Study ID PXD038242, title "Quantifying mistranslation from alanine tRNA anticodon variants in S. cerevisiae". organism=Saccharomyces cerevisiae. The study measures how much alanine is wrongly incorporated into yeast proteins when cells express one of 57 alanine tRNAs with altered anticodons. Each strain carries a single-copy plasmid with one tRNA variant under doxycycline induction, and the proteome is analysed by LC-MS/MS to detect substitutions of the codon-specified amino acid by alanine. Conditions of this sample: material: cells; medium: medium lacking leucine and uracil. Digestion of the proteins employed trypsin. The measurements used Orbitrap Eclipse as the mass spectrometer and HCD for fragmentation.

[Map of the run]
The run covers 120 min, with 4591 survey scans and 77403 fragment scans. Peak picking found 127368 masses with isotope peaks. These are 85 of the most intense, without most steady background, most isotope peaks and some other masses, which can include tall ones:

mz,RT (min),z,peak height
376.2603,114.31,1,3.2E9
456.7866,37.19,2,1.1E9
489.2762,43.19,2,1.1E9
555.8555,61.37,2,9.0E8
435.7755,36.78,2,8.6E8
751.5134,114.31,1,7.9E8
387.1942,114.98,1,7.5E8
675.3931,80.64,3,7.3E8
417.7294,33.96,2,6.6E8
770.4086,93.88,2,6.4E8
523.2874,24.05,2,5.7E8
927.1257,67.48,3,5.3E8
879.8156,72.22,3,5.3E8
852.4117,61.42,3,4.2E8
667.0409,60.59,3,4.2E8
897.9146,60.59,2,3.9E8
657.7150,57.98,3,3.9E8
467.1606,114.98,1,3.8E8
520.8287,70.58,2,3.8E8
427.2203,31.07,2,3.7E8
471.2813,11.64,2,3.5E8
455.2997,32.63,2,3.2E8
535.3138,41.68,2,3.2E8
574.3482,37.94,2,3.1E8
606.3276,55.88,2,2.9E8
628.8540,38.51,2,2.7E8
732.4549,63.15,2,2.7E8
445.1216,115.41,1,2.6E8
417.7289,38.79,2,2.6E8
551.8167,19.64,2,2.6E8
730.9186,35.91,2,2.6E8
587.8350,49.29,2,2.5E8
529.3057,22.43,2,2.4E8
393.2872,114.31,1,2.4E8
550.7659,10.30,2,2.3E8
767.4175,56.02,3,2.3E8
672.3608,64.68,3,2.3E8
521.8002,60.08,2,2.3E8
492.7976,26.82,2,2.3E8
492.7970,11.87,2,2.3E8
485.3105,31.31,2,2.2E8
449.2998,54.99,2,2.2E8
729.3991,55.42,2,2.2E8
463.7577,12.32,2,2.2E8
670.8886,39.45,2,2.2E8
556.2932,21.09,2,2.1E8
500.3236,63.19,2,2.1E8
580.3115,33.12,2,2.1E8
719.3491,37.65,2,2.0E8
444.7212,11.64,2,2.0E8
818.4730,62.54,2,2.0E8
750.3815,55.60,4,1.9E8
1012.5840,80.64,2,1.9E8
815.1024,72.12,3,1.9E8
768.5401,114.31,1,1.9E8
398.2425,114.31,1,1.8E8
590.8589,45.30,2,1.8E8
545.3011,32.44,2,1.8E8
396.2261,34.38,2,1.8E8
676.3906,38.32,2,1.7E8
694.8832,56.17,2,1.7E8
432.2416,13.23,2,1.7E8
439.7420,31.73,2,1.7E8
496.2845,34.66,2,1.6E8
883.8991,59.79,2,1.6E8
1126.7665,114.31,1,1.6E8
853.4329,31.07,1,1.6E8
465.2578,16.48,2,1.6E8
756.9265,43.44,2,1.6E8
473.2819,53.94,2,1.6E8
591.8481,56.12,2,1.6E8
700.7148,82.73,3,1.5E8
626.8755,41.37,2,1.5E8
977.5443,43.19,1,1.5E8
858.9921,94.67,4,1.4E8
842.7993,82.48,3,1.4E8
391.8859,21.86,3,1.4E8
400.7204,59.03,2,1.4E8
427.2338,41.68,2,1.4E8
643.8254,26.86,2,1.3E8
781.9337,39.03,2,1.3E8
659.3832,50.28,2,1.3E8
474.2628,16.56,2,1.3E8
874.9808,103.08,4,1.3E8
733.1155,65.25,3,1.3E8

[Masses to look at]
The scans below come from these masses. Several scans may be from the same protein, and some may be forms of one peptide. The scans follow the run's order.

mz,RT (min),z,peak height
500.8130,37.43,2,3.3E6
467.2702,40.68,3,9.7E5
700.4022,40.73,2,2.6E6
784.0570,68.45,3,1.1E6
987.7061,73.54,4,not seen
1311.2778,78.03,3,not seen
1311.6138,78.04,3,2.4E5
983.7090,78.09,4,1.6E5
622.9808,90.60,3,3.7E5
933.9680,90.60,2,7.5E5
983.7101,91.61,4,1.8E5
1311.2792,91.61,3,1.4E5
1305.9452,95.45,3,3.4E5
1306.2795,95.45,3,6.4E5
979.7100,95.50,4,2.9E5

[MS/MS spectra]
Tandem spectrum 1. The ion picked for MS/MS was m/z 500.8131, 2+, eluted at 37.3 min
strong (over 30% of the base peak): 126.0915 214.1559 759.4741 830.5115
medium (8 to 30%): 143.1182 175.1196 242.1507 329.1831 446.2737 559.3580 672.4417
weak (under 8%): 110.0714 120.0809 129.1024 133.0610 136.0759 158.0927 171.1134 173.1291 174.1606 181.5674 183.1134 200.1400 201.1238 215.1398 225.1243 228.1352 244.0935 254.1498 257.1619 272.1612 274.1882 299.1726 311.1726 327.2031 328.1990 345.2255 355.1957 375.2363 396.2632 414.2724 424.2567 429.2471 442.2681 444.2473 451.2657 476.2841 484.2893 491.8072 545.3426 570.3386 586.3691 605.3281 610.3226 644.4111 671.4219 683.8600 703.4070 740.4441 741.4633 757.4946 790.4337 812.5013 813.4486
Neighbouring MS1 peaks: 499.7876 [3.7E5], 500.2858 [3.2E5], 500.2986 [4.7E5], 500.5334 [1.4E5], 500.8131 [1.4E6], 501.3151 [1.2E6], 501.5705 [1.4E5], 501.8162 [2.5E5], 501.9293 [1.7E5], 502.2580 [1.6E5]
Proposed peptide: K[+42.0106]ASLLTK[+42.0106]R
Confidence: probable
Source protein: 3'(2'),5'-bisphosphate nucleotidase (MET22, P32179)
Identified fragments: y(1) (175.1196), y(2) (345.2255), y(3) (446.2737), y(4) (559.3580), y(5) (672.4417), y(6) (759.4741), y(7) (830.5115), b(2) (242.1507), b(3) (329.1831), b(4) (442.2681), y(1)-NH3 (158.0927), y(2)-NH3 (328.1990), y(3)-NH3 (429.2471), y(6)-H2O (741.4633), y(7)-H2O (812.5013), b(2)-NH3 (225.1243), b(3)-H2O (311.1726), b(4)-H2O (424.2567), a(1) (143.1182), a(2) (214.1559), a(4) (414.2724), p-H2O²⁺ (491.8072), internal-SL-CO (173.1291), internal-SL-H2O (183.1134), internal-SL (201.1238), internal-LT (215.1398), internal-TK[+42.0106]-H2O (254.1498), internal-TK[+42.0106] (272.1612), imm K(ac)-NH3 (126.0915)

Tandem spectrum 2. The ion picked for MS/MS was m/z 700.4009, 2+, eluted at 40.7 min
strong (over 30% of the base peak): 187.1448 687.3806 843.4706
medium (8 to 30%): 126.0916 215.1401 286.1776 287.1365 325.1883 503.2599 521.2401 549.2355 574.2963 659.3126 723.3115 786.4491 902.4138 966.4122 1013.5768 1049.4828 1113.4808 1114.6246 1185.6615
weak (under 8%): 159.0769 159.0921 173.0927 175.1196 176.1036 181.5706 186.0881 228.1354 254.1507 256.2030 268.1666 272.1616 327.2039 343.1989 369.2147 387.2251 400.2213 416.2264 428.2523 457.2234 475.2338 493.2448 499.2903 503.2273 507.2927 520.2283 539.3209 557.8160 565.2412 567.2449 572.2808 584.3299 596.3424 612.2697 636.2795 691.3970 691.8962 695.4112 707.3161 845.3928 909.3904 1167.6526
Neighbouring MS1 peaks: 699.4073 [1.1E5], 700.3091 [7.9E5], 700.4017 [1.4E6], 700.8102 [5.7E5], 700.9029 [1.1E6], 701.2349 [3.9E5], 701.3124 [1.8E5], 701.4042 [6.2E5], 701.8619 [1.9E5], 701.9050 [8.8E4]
Proposed peptide: TLATK[+42.0106]GVIASSGPR
Confidence: confident
Source protein: 3'(2'),5'-bisphosphate nucleotidase (MET22, P32179)
Identified fragments: y(1) (175.1196), y(4) (416.2264), y(5) (503.2599), y(6) (574.2963), y(7) (687.3806), y(8) (786.4491), y(9) (843.4706), y(10) (1013.5768), y(10)²⁺ (507.2927), y(11) (1114.6246), y(11)²⁺ (557.8160), y(12) (1185.6615), b(2) (215.1401), b(3) (286.1776), b(4) (387.2251), y(12)-H2O (1167.6526), y(12)-H2O²⁺ (584.3299), b(3)-H2O (268.1666), b(4)-H2O (369.2147), b(5)-H2O (539.3209), b(6)-H2O (596.3424), b(7)-H2O (695.4112), a(2) (187.1448), p-H2O²⁺ (691.3970), internal-AS (159.0769), internal-AT (173.0927), internal-K[+42.0106]G (228.1354), internal-TK[+42.0106]-H2O (254.1507), internal-TK[+42.0106] (272.1616), internal-ATK[+42.0106]-H2O (325.1883), internal-K[+42.0106]GV (327.2039), internal-ATK[+42.0106] (343.1989), internal-ATK[+42.0106]G (400.2213), internal-TK[+42.0106]GV (428.2523), imm K(ac)-NH3 (126.0916), p-H2O²⁺ isotope (691.8962)

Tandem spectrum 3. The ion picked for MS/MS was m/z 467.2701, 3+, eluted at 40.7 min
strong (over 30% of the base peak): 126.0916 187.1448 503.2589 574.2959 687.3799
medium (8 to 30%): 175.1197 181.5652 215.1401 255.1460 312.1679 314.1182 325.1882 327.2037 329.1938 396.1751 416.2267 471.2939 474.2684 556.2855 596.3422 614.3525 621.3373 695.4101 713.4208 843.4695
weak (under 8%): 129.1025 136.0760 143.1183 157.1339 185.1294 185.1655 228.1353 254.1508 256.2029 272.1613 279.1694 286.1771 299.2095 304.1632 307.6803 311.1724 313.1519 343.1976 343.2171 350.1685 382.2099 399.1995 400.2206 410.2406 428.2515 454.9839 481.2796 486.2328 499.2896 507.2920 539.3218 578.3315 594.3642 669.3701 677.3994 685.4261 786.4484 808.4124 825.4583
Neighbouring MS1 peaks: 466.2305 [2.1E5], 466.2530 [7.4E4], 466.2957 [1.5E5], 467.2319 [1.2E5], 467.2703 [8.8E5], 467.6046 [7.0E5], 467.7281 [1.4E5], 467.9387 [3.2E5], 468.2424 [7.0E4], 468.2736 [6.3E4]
The same neutral mass as scan 2, in a different charge state and at about the same time. Shared peaks include that scan's y(1), y(4), y(5), y(6), y(7), y(8), y(9) and y(10)²⁺.
Proposed peptide: TLATK[+42.0106]GVIASSGPR
Confidence: confident
Source protein: 3'(2'),5'-bisphosphate nucleotidase (MET22, P32179)
Identified fragments: y(1) (175.1197), y(3) (329.1938), y(4) (416.2267), y(5) (503.2589), y(6) (574.2959), y(7) (687.3799), y(8) (786.4484), y(9) (843.4695), y(10)²⁺ (507.2920), b(2) (215.1401), b(3) (286.1771), b(5)²⁺ (279.1694), b(6) (614.3525), b(6)²⁺ (307.6803), b(7) (713.4208), y(2)-NH3 (255.1460), y(3)-NH3 (312.1679), y(4)-NH3 (399.1995), y(5)-NH3 (486.2328), y(6)-H2O (556.2855), y(7)-H2O (669.3701), y(9)-H2O (825.4583), b(5)-H2O (539.3218), b(6)-H2O (596.3422), b(7)-H2O (695.4101), a(2) (187.1448), a(7) (685.4261), internal-LA-CO (157.1339), internal-LA (185.1294), internal-K[+42.0106]G (228.1353), internal-TK[+42.0106]-H2O (254.1508), internal-TK[+42.0106] (272.1613), internal-ATK[+42.0106]-H2O (325.1882), internal-K[+42.0106]GV (327.2037), internal-ATK[+42.0106] (343.1976), internal-ATK[+42.0106]G (400.2206), internal-TK[+42.0106]GV (428.2515), imm K(ac)-NH3 (126.0916), imm K(ac) (143.1183)

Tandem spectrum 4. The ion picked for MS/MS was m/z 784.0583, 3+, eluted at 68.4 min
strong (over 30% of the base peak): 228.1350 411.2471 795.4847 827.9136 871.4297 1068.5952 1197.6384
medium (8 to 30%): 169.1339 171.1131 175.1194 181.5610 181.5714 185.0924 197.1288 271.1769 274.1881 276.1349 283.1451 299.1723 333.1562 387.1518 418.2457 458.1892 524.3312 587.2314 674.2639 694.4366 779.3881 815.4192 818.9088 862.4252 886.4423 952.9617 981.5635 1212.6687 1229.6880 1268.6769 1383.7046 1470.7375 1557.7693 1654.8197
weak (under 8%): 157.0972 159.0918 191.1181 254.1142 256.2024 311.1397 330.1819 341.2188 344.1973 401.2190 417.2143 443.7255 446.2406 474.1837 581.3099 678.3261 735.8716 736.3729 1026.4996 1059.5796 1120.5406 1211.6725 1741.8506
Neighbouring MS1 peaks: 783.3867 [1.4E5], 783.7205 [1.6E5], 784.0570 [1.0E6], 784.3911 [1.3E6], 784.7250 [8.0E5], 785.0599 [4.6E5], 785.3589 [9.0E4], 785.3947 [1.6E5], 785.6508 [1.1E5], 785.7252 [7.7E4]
Proposed peptide: GLGAFYSPSSDAESWTK[+42.0106]IHVR
Confidence: confident
Source protein: 3'(2'),5'-bisphosphate nucleotidase (MET22, P32179)
Identified fragments: y(1) (175.1194), y(2) (274.1881), y(3) (411.2471), y(4) (524.3312), y(5) (694.4366), y(6) (795.4847), y(7) (981.5635), y(8) (1068.5952), y(9) (1197.6384), y(10) (1268.6769), y(11) (1383.7046), y(12) (1470.7375), y(12)²⁺ (735.8716), y(13) (1557.7693), y(13)²⁺ (779.3881), y(14) (1654.8197), y(14)²⁺ (827.9136), y(15) (1741.8506), y(15)²⁺ (871.4297), y(16)²⁺ (952.9617), y(17)²⁺ (1026.4996), b(2) (171.1131), b(3) (228.1350), b(4) (299.1723), b(5) (446.2406), y(14)-H2O²⁺ (818.9088), b(7)-H2O (678.3261), a(4) (271.1769), a(5) (418.2457), internal-SP-CO (157.0972), internal-SP (185.0924), internal-GAF (276.1349), internal-FY-CO (283.1451), internal-FY (311.1397), internal-PSSD (387.1518), internal-PSSDA (458.1892), internal-PSSDAE (587.2314), imm W (159.0918), y(12)²⁺ isotope (736.3729)

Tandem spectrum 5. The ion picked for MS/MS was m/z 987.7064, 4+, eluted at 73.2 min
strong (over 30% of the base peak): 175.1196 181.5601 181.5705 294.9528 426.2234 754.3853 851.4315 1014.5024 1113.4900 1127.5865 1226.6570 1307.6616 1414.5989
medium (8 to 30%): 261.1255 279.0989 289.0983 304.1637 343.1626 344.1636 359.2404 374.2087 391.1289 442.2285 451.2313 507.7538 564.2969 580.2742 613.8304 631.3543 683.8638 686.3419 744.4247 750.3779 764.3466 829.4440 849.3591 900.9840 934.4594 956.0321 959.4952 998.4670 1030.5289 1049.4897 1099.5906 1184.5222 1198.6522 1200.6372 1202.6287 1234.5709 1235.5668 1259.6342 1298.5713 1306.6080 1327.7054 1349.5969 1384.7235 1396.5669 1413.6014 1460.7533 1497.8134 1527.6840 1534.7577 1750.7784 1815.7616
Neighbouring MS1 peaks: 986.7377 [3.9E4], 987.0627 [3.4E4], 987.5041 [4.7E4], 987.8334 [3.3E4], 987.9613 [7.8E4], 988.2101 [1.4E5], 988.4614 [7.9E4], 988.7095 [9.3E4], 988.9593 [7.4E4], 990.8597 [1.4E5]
Proposed peptide: RPASNIDPYLVTGIM[+15.9949]C[+57.0215]ETVC[+57.0215]GAIDNADM[+15.9949]TK[+42.0106]EFER
Confidence: confident
Source protein: Glutamine synthetase (GLN1, P32288)
Identified fragments: y(1) (175.1196), y(2) (304.1637), y(3) (451.2313), y(4) (580.2742), y(5) (750.3779), y(7) (998.4670), y(8) (1113.4900), y(9) (1184.5222), y(10) (1298.5713), y(11) (1413.6014), b(7) (754.3853), b(8) (851.4315), b(8)²⁺ (426.2234), b(9) (1014.5024), b(9)²⁺ (507.7538), b(10) (1127.5865), b(10)²⁺ (564.2969), b(11) (1226.6570), b(11)²⁺ (613.8304), b(12) (1327.7054), b(13) (1384.7235), b(14) (1497.8134), y(7)-CH4SO (934.4594), y(8)-CH4SO (1049.4897), y(10)-CH4SO (1234.5709), y(11)-CH4SO (1349.5969), y(11)-NH3 (1396.5669), y(15)-CH4SO (1750.7784), b(13)-H2O²⁺ (683.8638), a(10) (1099.5906), internal-PY (261.1255), internal-C[+57.0215]GA (289.0983), internal-NID (343.1626), internal-PYL (374.2087), internal-C[+57.0215]ET (391.1289), y(10)-CH4SO isotope (1235.5668), y(11) isotope (1414.5989)

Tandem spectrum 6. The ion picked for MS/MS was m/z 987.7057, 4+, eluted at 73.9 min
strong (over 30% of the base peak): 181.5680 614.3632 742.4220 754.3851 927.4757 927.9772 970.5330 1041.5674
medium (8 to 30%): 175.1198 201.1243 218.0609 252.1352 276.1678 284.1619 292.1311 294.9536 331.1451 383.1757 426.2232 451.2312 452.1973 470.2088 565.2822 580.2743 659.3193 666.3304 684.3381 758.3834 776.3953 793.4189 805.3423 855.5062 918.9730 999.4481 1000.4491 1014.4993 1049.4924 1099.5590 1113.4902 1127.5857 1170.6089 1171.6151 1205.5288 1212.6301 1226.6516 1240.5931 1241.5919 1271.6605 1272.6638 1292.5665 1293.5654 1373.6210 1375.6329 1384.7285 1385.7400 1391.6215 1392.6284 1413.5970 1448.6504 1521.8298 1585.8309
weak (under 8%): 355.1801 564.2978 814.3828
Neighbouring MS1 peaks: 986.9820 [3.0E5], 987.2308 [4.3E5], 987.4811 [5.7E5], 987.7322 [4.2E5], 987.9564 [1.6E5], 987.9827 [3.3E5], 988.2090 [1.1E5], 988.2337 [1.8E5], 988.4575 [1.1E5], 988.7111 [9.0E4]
Same precursor as scan 5. The peaks in common include scan 5's b(10)²⁺, b(11), b(13), y(1), y(3), y(4), y(8) and y(11).
Proposed peptide: RPASNIDPYLVTGIM[+15.9949]C[+57.0215]ETVC[+57.0215]GAIDNADM[+15.9949]TK[+42.0106]EFER
Confidence: probable
Source protein: Glutamine synthetase (GLN1, P32288)
Identified fragments: y(1) (175.1198), y(3) (451.2312), y(4) (580.2743), y(8) (1113.4902), y(11) (1413.5970), b(7) (754.3851), b(8)²⁺ (426.2232), b(9) (1014.4993), b(10) (1127.5857), b(10)²⁺ (564.2978), b(11) (1226.6516), b(13) (1384.7285), y(8)-CH4SO (1049.4924), b(13) isotope (1385.7400)

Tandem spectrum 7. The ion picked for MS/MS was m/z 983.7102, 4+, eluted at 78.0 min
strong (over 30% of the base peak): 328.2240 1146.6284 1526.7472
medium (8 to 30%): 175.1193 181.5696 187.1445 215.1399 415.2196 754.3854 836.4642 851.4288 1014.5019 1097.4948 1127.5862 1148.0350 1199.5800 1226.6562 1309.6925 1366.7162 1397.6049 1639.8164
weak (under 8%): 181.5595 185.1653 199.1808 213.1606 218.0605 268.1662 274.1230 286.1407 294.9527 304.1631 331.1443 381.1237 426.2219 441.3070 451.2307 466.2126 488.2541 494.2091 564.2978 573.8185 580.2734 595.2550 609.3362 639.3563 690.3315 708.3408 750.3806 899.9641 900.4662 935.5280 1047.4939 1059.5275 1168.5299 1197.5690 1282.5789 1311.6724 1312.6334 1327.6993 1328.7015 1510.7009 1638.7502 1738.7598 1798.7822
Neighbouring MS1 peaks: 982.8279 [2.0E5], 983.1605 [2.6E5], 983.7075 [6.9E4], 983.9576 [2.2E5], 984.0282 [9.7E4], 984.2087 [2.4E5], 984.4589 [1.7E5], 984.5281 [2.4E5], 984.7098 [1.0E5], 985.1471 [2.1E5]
Compared with scan 6, the neutral mass is about 15.98 Da lighter. Recurring here: that scan's b(8)²⁺, b(9), b(10), b(10)²⁺, b(11), y(1), y(3) and y(4). Moved by the same mass: that scan's y(8) to 1097.4948, y(11) to 1397.6049.
Proposed peptide: RPASNIDPYLVTGIM[+15.9949]C[+57.0215]ETVC[+57.0215]GAIDNADMTK[+42.0106]EFER
Confidence: confident
Source protein: Glutamine synthetase (GLN1, P32288)
Identified fragments: y(1) (175.1193), y(2) (304.1631), y(3) (451.2307), y(4) (580.2734), y(5) (750.3806), y(8) (1097.4948), y(9) (1168.5299), y(10) (1282.5789), y(11) (1397.6049), y(12) (1510.7009), y(14) (1638.7502), y(15) (1798.7822), b(6) (639.3563), b(7) (754.3854), b(8) (851.4288), b(8)²⁺ (426.2219), b(9) (1014.5019), b(10) (1127.5862), b(10)²⁺ (564.2978), b(11) (1226.6562), b(12) (1327.6993), b(12)-H2O (1309.6925), b(13)-H2O (1366.7162), b(12) isotope (1328.7015)

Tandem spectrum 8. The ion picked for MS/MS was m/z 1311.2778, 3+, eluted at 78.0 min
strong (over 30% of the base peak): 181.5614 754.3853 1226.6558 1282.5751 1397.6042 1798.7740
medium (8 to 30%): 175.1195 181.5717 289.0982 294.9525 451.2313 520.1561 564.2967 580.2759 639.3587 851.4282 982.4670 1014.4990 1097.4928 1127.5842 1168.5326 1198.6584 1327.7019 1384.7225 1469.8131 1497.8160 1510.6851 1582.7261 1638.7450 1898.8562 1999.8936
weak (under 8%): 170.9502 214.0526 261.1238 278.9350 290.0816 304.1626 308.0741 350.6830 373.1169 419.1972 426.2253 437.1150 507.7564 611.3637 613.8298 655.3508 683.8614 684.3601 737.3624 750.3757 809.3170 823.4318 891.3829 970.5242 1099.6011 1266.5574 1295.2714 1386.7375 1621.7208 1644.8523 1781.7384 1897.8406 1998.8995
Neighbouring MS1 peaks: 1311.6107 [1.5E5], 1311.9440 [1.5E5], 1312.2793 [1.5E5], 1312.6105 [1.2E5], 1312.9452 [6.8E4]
Same neutral mass as scan 7, at another charge and at about the same time. Recurring here: that scan's y(5), y(8), y(9), y(10), y(11), y(12), y(14) and y(15).
Proposed peptide: RPASNIDPYLVTGIM[+15.9949]C[+57.0215]ETVC[+57.0215]GAIDNADMTK[+42.0106]EFER
Confidence: confident
Source protein: Glutamine synthetase (GLN1, P32288)
Identified fragments: y(1) (175.1195), y(2) (304.1626), y(3) (451.2313), y(4) (580.2759), y(5) (750.3757), y(7) (982.4670), y(8) (1097.4928), y(9) (1168.5326), y(10) (1282.5751), y(11) (1397.6042), y(12) (1510.6851), y(14) (1638.7450), y(15) (1798.7740), y(16) (1897.8406), y(17) (1998.8995), b(6) (639.3587), b(7) (754.3853), b(8)²⁺ (426.2253), b(9) (1014.4990), b(9)²⁺ (507.7564), b(10) (1127.5842), b(10)²⁺ (564.2967), b(11) (1226.6558), b(11)²⁺ (613.8298), b(12) (1327.7019), b(13) (1384.7225), b(14) (1497.8160), b(15) (1644.8523), y(14)-NH3 (1621.7208), y(15)-NH3 (1781.7384), y(15)-NH3²⁺ (891.3829), b(7)-NH3 (737.3624), b(12)-H2O²⁺ (655.3508), b(13)-H2O²⁺ (683.8614), b(13)-NH3²⁺ (684.3601), b(29)-H2O²⁺ (1582.7261), a(6) (611.3637), a(11) (1198.6584), a(14) (1469.8131), internal-PY (261.1238), internal-C[+57.0215]GA (289.0982), internal-C[+57.0215]E (290.0816), internal-M[+15.9949]C[+57.0215] (308.0741), internal-TGIM[+15.9949] (419.1972), internal-M[+15.9949]C[+57.0215]E (437.1150), y(16) isotope (1898.8562), y(17) isotope (1999.8936)

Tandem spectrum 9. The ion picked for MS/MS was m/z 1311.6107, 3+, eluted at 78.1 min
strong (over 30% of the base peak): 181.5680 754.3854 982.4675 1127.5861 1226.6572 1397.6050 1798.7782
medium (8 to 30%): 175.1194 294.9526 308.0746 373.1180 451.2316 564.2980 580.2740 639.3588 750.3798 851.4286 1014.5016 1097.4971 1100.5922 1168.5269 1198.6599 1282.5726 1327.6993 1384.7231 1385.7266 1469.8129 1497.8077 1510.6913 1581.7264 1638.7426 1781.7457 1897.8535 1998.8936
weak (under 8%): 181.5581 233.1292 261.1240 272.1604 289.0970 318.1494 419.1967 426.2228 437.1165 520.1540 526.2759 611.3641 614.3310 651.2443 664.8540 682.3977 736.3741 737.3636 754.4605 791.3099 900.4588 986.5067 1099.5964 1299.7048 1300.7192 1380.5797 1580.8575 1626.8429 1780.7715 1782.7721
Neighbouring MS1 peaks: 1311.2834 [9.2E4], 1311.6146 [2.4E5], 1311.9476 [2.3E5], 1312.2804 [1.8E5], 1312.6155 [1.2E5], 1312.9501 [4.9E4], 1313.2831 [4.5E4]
Proposed peptide: RPASNIDPYLVTGIM[+15.9949]C[+57.0215]ETVC[+57.0215]GAIDNADMTK[+42.0106]EFER selected as M+1
Confidence: confident
Source protein: Glutamine synthetase (GLN1, P32288)
Identified fragments: y(1) (175.1194), y(3) (451.2316), y(4) (580.2740), y(5) (750.3798), y(7) (982.4675), y(8) (1097.4971), y(9) (1168.5269), y(10) (1282.5726), y(11) (1397.6050), y(12) (1510.6913), y(13) (1581.7264), y(14) (1638.7426), y(15) (1798.7782), y(16) (1897.8535), y(17) (1998.8936), b(5) (526.2759), b(6) (639.3588), b(7) (754.3854), b(8)²⁺ (426.2228), b(9) (1014.5016), b(10) (1127.5861), b(10)²⁺ (564.2980), b(11) (1226.6572), b(12) (1327.6993), b(13) (1384.7231), b(14) (1497.8077), y(11)-NH3 (1380.5797), y(15)-H2O (1780.7715), y(15)-NH3 (1781.7457), b(7)-H2O (736.3741), b(7)-NH3 (737.3636), b(15)-H2O (1626.8429), a(6) (611.3641), a(9) (986.5067), a(10) (1099.5964), a(11) (1198.6599), a(12) (1299.7048), a(14) (1469.8129), internal-PY-CO (233.1292), internal-PY (261.1240), internal-TK[+42.0106] (272.1604), internal-C[+57.0215]GA (289.0970), internal-M[+15.9949]C[+57.0215] (308.0746), internal-GIM[+15.9949] (318.1494), internal-TGIM[+15.9949] (419.1967), internal-M[+15.9949]C[+57.0215]E (437.1165), a(10) isotope (1100.5922), a(12) isotope (1300.7192), b(13) isotope (1385.7266)

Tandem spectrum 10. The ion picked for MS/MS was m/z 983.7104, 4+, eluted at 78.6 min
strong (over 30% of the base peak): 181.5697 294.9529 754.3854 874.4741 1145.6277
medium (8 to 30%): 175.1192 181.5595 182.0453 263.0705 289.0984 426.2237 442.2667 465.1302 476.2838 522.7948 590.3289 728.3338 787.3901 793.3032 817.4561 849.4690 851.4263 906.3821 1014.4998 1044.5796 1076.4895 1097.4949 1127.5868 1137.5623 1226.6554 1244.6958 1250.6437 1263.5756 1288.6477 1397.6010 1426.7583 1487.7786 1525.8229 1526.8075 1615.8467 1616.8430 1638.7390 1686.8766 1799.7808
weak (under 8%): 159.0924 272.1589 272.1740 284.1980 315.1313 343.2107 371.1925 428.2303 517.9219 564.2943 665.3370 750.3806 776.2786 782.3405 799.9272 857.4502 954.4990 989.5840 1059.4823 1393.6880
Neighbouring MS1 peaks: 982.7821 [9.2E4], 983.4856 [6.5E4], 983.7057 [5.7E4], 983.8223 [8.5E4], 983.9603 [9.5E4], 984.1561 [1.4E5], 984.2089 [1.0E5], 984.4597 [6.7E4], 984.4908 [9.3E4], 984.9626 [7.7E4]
Same precursor as scan 7. The peaks in common include scan 7's b(10), b(10)²⁺, b(11), y(1), y(5), y(8), y(11) and y(14).
Proposed peptide: RPASNIDPYLVTGIM[+15.9949]C[+57.0215]ETVC[+57.0215]GAIDNADMTK[+42.0106]EFER
Confidence: probable
Source protein: Glutamine synthetase (GLN1, P32288)
Identified fragments: y(1) (175.1192), y(5) (750.3806), y(8) (1097.4949), y(11) (1397.6010), y(14) (1638.7390), b(7) (754.3854), b(8)²⁺ (426.2237), b(9) (1014.4998), b(10) (1127.5868), b(10)²⁺ (564.2943), b(11) (1226.6554), internal-TGI (272.1589), internal-C[+57.0215]GA (289.0984)

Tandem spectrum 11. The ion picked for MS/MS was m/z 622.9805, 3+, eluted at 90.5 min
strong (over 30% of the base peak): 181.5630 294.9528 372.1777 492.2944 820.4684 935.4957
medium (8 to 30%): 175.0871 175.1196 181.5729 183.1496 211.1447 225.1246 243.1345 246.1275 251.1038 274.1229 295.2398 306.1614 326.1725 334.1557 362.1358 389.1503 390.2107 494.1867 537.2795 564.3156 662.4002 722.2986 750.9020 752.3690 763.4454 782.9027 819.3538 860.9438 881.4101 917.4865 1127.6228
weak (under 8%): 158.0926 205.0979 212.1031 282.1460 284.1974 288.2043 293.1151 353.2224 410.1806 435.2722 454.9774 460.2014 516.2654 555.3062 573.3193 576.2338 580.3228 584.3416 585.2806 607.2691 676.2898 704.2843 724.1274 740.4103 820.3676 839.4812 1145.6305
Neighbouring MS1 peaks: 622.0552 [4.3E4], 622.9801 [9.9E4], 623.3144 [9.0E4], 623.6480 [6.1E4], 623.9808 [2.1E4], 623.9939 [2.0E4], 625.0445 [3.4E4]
Proposed peptide: FWC[+57.0215]LDPIDGTK[+42.0106]GFLR
Confidence: confident
Source protein: 3'(2'),5'-bisphosphate nucleotidase (MET22, P32179)
Identified fragments: y(1) (175.1196), y(2) (288.2043), y(3) (435.2722), y(4) (492.2944), y(5) (662.4002), y(6) (763.4454), y(7) (820.4684), y(8) (935.4957), y(10) (1145.6305), y(10)²⁺ (573.3193), b(2) (334.1557), b(3) (494.1867), b(4) (607.2691), b(5) (722.2986), b(6) (819.3538), y(1)-NH3 (158.0926), y(8)-H2O (917.4865), y(10)-H2O (1127.6228), y(10)-H2O²⁺ (564.3156), b(5)-H2O (704.2843), a(2) (306.1614), internal-PI-CO (183.1496), internal-GF (205.0979), internal-PI (211.1447), internal-C[+57.0215]L-CO (246.1275), internal-C[+57.0215]L (274.1229), internal-LDP (326.1725), internal-C[+57.0215]LD (389.1503), internal-WC[+57.0215]L (460.2014)

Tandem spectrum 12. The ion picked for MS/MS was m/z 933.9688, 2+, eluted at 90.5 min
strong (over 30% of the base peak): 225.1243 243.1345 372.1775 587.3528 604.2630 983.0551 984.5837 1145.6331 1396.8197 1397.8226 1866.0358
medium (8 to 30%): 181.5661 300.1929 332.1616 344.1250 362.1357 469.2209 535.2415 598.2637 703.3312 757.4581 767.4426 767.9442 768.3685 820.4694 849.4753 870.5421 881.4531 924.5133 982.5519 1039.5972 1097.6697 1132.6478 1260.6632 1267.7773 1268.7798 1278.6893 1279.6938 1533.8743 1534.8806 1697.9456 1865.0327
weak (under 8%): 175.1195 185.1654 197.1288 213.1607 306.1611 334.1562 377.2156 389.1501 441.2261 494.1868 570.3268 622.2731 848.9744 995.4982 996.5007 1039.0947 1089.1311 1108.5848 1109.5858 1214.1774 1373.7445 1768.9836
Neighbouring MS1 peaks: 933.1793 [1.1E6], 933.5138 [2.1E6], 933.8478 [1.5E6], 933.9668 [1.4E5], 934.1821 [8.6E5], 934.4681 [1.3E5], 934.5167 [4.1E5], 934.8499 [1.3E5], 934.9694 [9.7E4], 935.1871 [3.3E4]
The same neutral mass as scan 11, at another charge and at about the same time. Recurring here: that scan's b(2), b(3), y(1), y(7) and y(10).
Proposed peptide: FWC[+57.0215]LDPIDGTK[+42.0106]GFLR
Confidence: probable
Source protein: 3'(2'),5'-bisphosphate nucleotidase (MET22, P32179)
Identified fragments: y(1) (175.1195), y(7) (820.4694), y(10) (1145.6331), y(11) (1260.6632), y(12) (1373.7445), b(2) (334.1562), b(3) (494.1868), a(2) (306.1611)

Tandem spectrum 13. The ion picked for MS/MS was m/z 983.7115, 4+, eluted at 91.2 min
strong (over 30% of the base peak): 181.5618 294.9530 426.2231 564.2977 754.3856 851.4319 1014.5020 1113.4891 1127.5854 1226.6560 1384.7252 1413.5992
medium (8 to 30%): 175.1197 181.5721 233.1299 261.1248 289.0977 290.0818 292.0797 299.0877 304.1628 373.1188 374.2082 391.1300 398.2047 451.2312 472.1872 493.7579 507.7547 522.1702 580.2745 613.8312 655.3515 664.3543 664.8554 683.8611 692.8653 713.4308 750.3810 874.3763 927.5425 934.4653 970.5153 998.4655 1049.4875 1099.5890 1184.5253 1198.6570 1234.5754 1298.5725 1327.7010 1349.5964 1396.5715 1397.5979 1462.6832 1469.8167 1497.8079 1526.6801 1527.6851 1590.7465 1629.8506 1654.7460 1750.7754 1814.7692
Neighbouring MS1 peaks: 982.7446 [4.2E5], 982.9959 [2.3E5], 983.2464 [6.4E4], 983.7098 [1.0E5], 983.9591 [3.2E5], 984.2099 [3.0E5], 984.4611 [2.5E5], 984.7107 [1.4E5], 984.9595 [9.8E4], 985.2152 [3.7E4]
The same precursor as scan 10, but 13 min later. A modification may sit on another residue here, which would move the fragments between the two sites. Recurring here: that scan's b(7), b(8)²⁺, b(9), b(10), b(10)²⁺, b(11), y(1) and y(5).
Proposed peptide: RPASNIDPYLVTGIMC[+57.0215]ETVC[+57.0215]GAIDNADM[+15.9949]TK[+42.0106]EFER
Confidence: confident
Source protein: Glutamine synthetase (GLN1, P32288)
Identified fragments: y(1) (175.1197), y(2) (304.1628), y(3) (451.2312), y(4) (580.2745), y(5) (750.3810), y(7) (998.4655), y(8) (1113.4891), y(9) (1184.5253), y(10) (1298.5725), y(11) (1413.5992), y(12) (1526.6801), y(14) (1654.7460), y(15) (1814.7692), b(7) (754.3856), b(8) (851.4319), b(8)²⁺ (426.2231), b(9) (1014.5020), b(9)²⁺ (507.7547), b(10) (1127.5854), b(10)²⁺ (564.2977), b(11) (1226.6560), b(11)²⁺ (613.8312), b(12) (1327.7010), b(12)²⁺ (664.3543), b(13) (1384.7252), b(13)²⁺ (692.8653), b(14) (1497.8079), y(7)-CH4SO (934.4653), y(8)-CH4SO (1049.4875), y(10)-CH4SO (1234.5754), y(11)-CH4SO (1349.5964), y(11)-NH3 (1396.5715), y(12)-CH4SO (1462.6832), y(14)-CH4SO (1590.7465), y(15)-CH4SO (1750.7754), b(12)-H2O²⁺ (655.3515), b(13)-H2O²⁺ (683.8611), a(10) (1099.5890), a(11) (1198.6570), a(14) (1469.8167), internal-PY-CO (233.1299), internal-PY (261.1248), internal-C[+57.0215]GA (289.0977), internal-C[+57.0215]E (290.0818), internal-MC[+57.0215] (292.0797), internal-C[+57.0215]ET-H2O (373.1188), internal-PYL (374.2082), internal-C[+57.0215]ET (391.1300), internal-MC[+57.0215]ET (522.1702), b(12)²⁺ isotope (664.8554), y(12) isotope (1527.6851)

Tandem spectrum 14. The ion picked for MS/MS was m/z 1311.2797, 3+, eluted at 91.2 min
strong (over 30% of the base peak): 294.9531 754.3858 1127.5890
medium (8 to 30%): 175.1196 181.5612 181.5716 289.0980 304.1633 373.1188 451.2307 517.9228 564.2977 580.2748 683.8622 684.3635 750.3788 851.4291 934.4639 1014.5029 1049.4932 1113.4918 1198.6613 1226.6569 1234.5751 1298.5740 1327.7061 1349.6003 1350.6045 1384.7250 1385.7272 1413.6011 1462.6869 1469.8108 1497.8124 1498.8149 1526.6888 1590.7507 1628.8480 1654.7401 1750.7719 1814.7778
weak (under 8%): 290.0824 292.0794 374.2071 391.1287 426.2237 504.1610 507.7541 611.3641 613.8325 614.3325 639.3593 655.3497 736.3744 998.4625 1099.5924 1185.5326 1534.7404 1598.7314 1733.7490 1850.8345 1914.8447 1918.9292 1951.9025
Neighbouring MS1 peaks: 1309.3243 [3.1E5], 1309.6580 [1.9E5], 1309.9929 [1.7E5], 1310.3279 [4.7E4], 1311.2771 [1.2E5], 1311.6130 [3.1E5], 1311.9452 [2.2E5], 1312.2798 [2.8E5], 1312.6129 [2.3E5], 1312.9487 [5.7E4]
The same neutral mass as scan 13, in a different charge state and at about the same time. The peaks in common include that scan's y(5), y(7), y(8), y(10), y(11), y(12), y(14) and y(15).
Proposed peptide: RPASNIDPYLVTGIMC[+57.0215]ETVC[+57.0215]GAIDNADM[+15.9949]TK[+42.0106]EFER
Confidence: confident
Source protein: Glutamine synthetase (GLN1, P32288)
Identified fragments: y(1) (175.1196), y(2) (304.1633), y(3) (451.2307), y(4) (580.2748), y(5) (750.3788), y(7) (998.4625), y(8) (1113.4918), y(10) (1298.5740), y(11) (1413.6011), y(12) (1526.6888), y(14) (1654.7401), y(15) (1814.7778), b(6) (639.3593), b(7) (754.3858), b(8)²⁺ (426.2237), b(9) (1014.5029), b(9)²⁺ (507.7541), b(10) (1127.5890), b(10)²⁺ (564.2977), b(11) (1226.6569), b(11)²⁺ (613.8325), b(12) (1327.7061), b(13) (1384.7250), b(14) (1497.8124), b(15) (1628.8480), y(7)-CH4SO (934.4639), y(8)-CH4SO (1049.4932), y(10)-CH4SO (1234.5751), y(11)-CH4SO (1349.6003), y(12)-CH4SO (1462.6869), y(14)-CH4SO (1590.7507), y(15)-CH4SO (1750.7719), b(7)-H2O (736.3744), b(12)-H2O²⁺ (655.3497), b(13)-H2O²⁺ (683.8622), a(6) (611.3641), a(10) (1099.5924), a(11) (1198.6613), a(14) (1469.8108), internal-C[+57.0215]GA (289.0980), internal-C[+57.0215]E (290.0824), internal-MC[+57.0215] (292.0794), internal-C[+57.0215]ET-H2O (373.1188), internal-PYL (374.2071), internal-C[+57.0215]ET (391.1287), b(11)²⁺ isotope (614.3325), b(13)-H2O²⁺ isotope (684.3635), y(11)-CH4SO isotope (1350.6045), b(13) isotope (1385.7272), b(14) isotope (1498.8149)

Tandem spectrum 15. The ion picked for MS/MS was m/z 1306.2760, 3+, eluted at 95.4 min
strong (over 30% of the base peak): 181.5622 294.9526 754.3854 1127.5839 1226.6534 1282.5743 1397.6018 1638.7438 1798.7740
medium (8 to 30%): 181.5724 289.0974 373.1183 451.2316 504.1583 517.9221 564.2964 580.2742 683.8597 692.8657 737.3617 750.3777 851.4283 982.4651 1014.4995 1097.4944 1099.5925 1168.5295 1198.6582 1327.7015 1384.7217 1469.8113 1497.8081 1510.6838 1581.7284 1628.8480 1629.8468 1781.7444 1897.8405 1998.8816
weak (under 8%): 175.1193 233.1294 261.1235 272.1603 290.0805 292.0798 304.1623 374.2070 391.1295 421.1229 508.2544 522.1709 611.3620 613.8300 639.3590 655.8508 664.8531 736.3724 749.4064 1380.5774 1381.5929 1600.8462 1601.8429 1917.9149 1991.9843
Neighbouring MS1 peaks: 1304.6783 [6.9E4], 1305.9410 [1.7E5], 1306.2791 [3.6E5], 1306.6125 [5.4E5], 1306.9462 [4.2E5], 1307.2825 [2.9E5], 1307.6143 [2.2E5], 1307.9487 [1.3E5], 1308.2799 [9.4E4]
Proposed peptide: RPASNIDPYLVTGIMC[+57.0215]ETVC[+57.0215]GAIDNADMTK[+42.0106]EFER selected as M+1
Confidence: confident
Source protein: Glutamine synthetase (GLN1, P32288)
Identified fragments: y(1) (175.1193), y(2) (304.1623), y(3) (451.2316), y(4) (580.2742), y(5) (750.3777), y(7) (982.4651), y(8) (1097.4944), y(9) (1168.5295), y(10) (1282.5743), y(11) (1397.6018), y(12) (1510.6838), y(13) (1581.7284), y(14) (1638.7438), y(15) (1798.7740), y(16) (1897.8405), y(17) (1998.8816), b(6) (639.3590), b(7) (754.3854), b(9) (1014.4995), b(10) (1127.5839), b(10)²⁺ (564.2964), b(11) (1226.6534), b(11)²⁺ (613.8300), b(12) (1327.7015), b(13) (1384.7217), b(13)²⁺ (692.8657), b(14) (1497.8081), b(14)²⁺ (749.4064), b(15) (1628.8480), b(17) (1917.9149), y(11)-NH3 (1380.5774), y(15)-NH3 (1781.7444), b(7)-H2O (736.3724), b(7)-NH3 (737.3617), b(13)-H2O²⁺ (683.8597), a(6) (611.3620), a(10) (1099.5925), a(11) (1198.6582), a(14) (1469.8113), a(15) (1600.8462), internal-PY-CO (233.1294), internal-PY (261.1235), internal-TK[+42.0106] (272.1603), internal-C[+57.0215]GA (289.0974), internal-C[+57.0215]E (290.0805), internal-MC[+57.0215] (292.0798), internal-C[+57.0215]ET-H2O (373.1183), internal-PYL (374.2070), internal-C[+57.0215]ET (391.1295), internal-MC[+57.0215]E (421.1229), internal-MC[+57.0215]ET (522.1709), a(15) isotope (1601.8429), b(15) isotope (1629.8468)

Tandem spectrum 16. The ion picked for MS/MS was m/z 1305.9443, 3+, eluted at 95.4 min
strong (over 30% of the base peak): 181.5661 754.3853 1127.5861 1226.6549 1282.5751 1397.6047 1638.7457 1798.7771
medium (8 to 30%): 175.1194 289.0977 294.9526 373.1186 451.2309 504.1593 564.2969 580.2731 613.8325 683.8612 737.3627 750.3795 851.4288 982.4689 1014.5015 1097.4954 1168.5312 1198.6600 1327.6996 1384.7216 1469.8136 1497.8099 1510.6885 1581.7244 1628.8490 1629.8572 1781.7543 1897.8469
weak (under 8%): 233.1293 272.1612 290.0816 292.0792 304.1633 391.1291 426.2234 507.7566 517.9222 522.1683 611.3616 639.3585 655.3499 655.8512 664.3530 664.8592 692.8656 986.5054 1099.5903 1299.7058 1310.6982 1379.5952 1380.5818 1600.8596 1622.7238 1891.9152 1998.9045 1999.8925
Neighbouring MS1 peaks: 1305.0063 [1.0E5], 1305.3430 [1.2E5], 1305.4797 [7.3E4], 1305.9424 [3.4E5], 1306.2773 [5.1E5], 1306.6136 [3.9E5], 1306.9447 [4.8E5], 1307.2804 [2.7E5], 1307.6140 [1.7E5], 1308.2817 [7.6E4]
Compared with scan 8, this peptide measures about 16.00 Da lighter. Shared peaks include scan 8's y(9), y(10), y(11), y(12), y(14), y(15), y(16) and y(17). Moved by the same mass: that scan's b(15) to 1628.8490.
Proposed peptide: RPASNIDPYLVTGIMC[+57.0215]ETVC[+57.0215]GAIDNADMTK[+42.0106]EFER
Confidence: confident
Source protein: Glutamine synthetase (GLN1, P32288)
Identified fragments: y(1) (175.1194), y(2) (304.1633), y(3) (451.2309), y(4) (580.2731), y(5) (750.3795), y(7) (982.4689), y(8) (1097.4954), y(9) (1168.5312), y(10) (1282.5751), y(11) (1397.6047), y(12) (1510.6885), y(13) (1581.7244), y(14) (1638.7457), y(15) (1798.7771), y(16) (1897.8469), y(17) (1998.9045), b(6) (639.3585), b(7) (754.3853), b(8)²⁺ (426.2234), b(9) (1014.5015), b(9)²⁺ (507.7566), b(10) (1127.5861), b(10)²⁺ (564.2969), b(11) (1226.6549), b(11)²⁺ (613.8325), b(12) (1327.6996), b(12)²⁺ (664.3530), b(13) (1384.7216), b(13)²⁺ (692.8656), b(14) (1497.8099), b(15) (1628.8490), y(11)-H2O (1379.5952), y(11)-NH3 (1380.5818), y(15)-NH3 (1781.7543), b(7)-NH3 (737.3627), b(12)-H2O²⁺ (655.3499), b(13)-H2O²⁺ (683.8612), a(6) (611.3616), a(9) (986.5054), a(10) (1099.5903), a(11) (1198.6600), a(12) (1299.7058), a(14) (1469.8136), a(15) (1600.8596), internal-TK[+42.0106] (272.1612), internal-C[+57.0215]GA (289.0977), internal-C[+57.0215]E (290.0816), internal-MC[+57.0215] (292.0792), internal-C[+57.0215]ET-H2O (373.1186), internal-C[+57.0215]ET (391.1291), internal-MC[+57.0215]ET (522.1683), b(12)-H2O²⁺ isotope (655.8512), b(12)²⁺ isotope (664.8592), b(15) isotope (1629.8572), y(17) isotope (1999.8925)

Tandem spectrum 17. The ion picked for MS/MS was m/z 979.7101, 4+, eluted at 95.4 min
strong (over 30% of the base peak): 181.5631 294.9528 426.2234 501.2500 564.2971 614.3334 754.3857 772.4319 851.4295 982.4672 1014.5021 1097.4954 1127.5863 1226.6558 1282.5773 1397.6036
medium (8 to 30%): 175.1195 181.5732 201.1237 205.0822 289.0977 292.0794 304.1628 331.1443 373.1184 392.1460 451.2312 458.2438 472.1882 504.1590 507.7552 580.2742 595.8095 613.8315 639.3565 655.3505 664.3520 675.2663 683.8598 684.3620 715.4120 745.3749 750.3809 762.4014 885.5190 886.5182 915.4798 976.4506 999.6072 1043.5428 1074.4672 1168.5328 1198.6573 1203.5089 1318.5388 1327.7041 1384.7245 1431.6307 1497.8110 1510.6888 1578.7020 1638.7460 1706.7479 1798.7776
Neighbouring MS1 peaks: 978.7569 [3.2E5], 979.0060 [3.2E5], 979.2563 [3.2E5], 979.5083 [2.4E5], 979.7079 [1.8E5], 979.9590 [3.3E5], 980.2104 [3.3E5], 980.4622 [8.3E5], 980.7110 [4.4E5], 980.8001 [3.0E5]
Same neutral mass as scan 16, at another charge and at about the same time. Recurring here: scan 16's y(7), y(8), y(9), y(10), y(11), y(12), y(14) and y(15).
Proposed peptide: RPASNIDPYLVTGIMC[+57.0215]ETVC[+57.0215]GAIDNADMTK[+42.0106]EFER
Confidence: confident
Source protein: Glutamine synthetase (GLN1, P32288)
Identified fragments: y(1) (175.1195), y(2) (304.1628), y(3) (451.2312), y(4) (580.2742), y(5) (750.3809), y(7) (982.4672), y(8) (1097.4954), y(9) (1168.5328), y(10) (1282.5773), y(11) (1397.6036), y(12) (1510.6888), y(14) (1638.7460), y(15) (1798.7776), b(6) (639.3565), b(7) (754.3857), b(8)²⁺ (426.2234), b(9) (1014.5021), b(9)²⁺ (507.7552), b(10) (1127.5863), b(10)²⁺ (564.2971), b(11) (1226.6558), b(11)²⁺ (613.8315), b(12) (1327.7041), b(12)²⁺ (664.3520), b(13) (1384.7245), b(14) (1497.8110), b(12)-H2O²⁺ (655.3505), b(13)-H2O²⁺ (683.8598), a(11) (1198.6573), internal-VT (201.1237), internal-C[+57.0215]GA (289.0977), internal-MC[+57.0215] (292.0794), b(11)²⁺ isotope (614.3334), b(13)-H2O²⁺ isotope (684.3620)

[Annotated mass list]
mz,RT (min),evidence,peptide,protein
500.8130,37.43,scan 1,K[+42.0106]ASLLTK[+42.0106]R,MET22
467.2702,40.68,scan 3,TLATK[+42.0106]GVIASSGPR,MET22
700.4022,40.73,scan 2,TLATK[+42.0106]GVIASSGPR,MET22
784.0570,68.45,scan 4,GLGAFYSPSSDAESWTK[+42.0106]IHVR,MET22
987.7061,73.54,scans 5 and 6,RPASNIDPYLVTGIM[+15.9949]C[+57.0215]ETVC[+57.0215]GAIDNADM[+15.9949]TK[+42.0106]EFER,GLN1
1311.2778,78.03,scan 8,RPASNIDPYLVTGIM[+15.9949]C[+57.0215]ETVC[+57.0215]GAIDNADMTK[+42.0106]EFER,GLN1
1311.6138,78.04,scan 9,RPASNIDPYLVTGIM[+15.9949]C[+57.0215]ETVC[+57.0215]GAIDNADMTK[+42.0106]EFER selected as M+1,GLN1
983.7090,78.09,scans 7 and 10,RPASNIDPYLVTGIM[+15.9949]C[+57.0215]ETVC[+57.0215]GAIDNADMTK[+42.0106]EFER,GLN1
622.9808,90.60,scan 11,FWC[+57.0215]LDPIDGTK[+42.0106]GFLR,MET22
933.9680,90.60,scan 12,FWC[+57.0215]LDPIDGTK[+42.0106]GFLR,MET22
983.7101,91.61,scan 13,RPASNIDPYLVTGIMC[+57.0215]ETVC[+57.0215]GAIDNADM[+15.9949]TK[+42.0106]EFER,GLN1
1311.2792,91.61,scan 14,RPASNIDPYLVTGIMC[+57.0215]ETVC[+57.0215]GAIDNADM[+15.9949]TK[+42.0106]EFER,GLN1
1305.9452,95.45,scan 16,RPASNIDPYLVTGIMC[+57.0215]ETVC[+57.0215]GAIDNADMTK[+42.0106]EFER,GLN1
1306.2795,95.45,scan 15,RPASNIDPYLVTGIMC[+57.0215]ETVC[+57.0215]GAIDNADMTK[+42.0106]EFER selected as M+1,GLN1
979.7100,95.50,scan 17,RPASNIDPYLVTGIMC[+57.0215]ETVC[+57.0215]GAIDNADMTK[+42.0106]EFER,GLN1

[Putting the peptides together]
- Scans 1, 2, 3, 4, 11 and 12: 4 peptides of 3'(2'),5'-bisphosphate nucleotidase (MET22, P32179). These scans cover residues 16-23, 138-152, 203-223 and 325-338 of its 357 residues.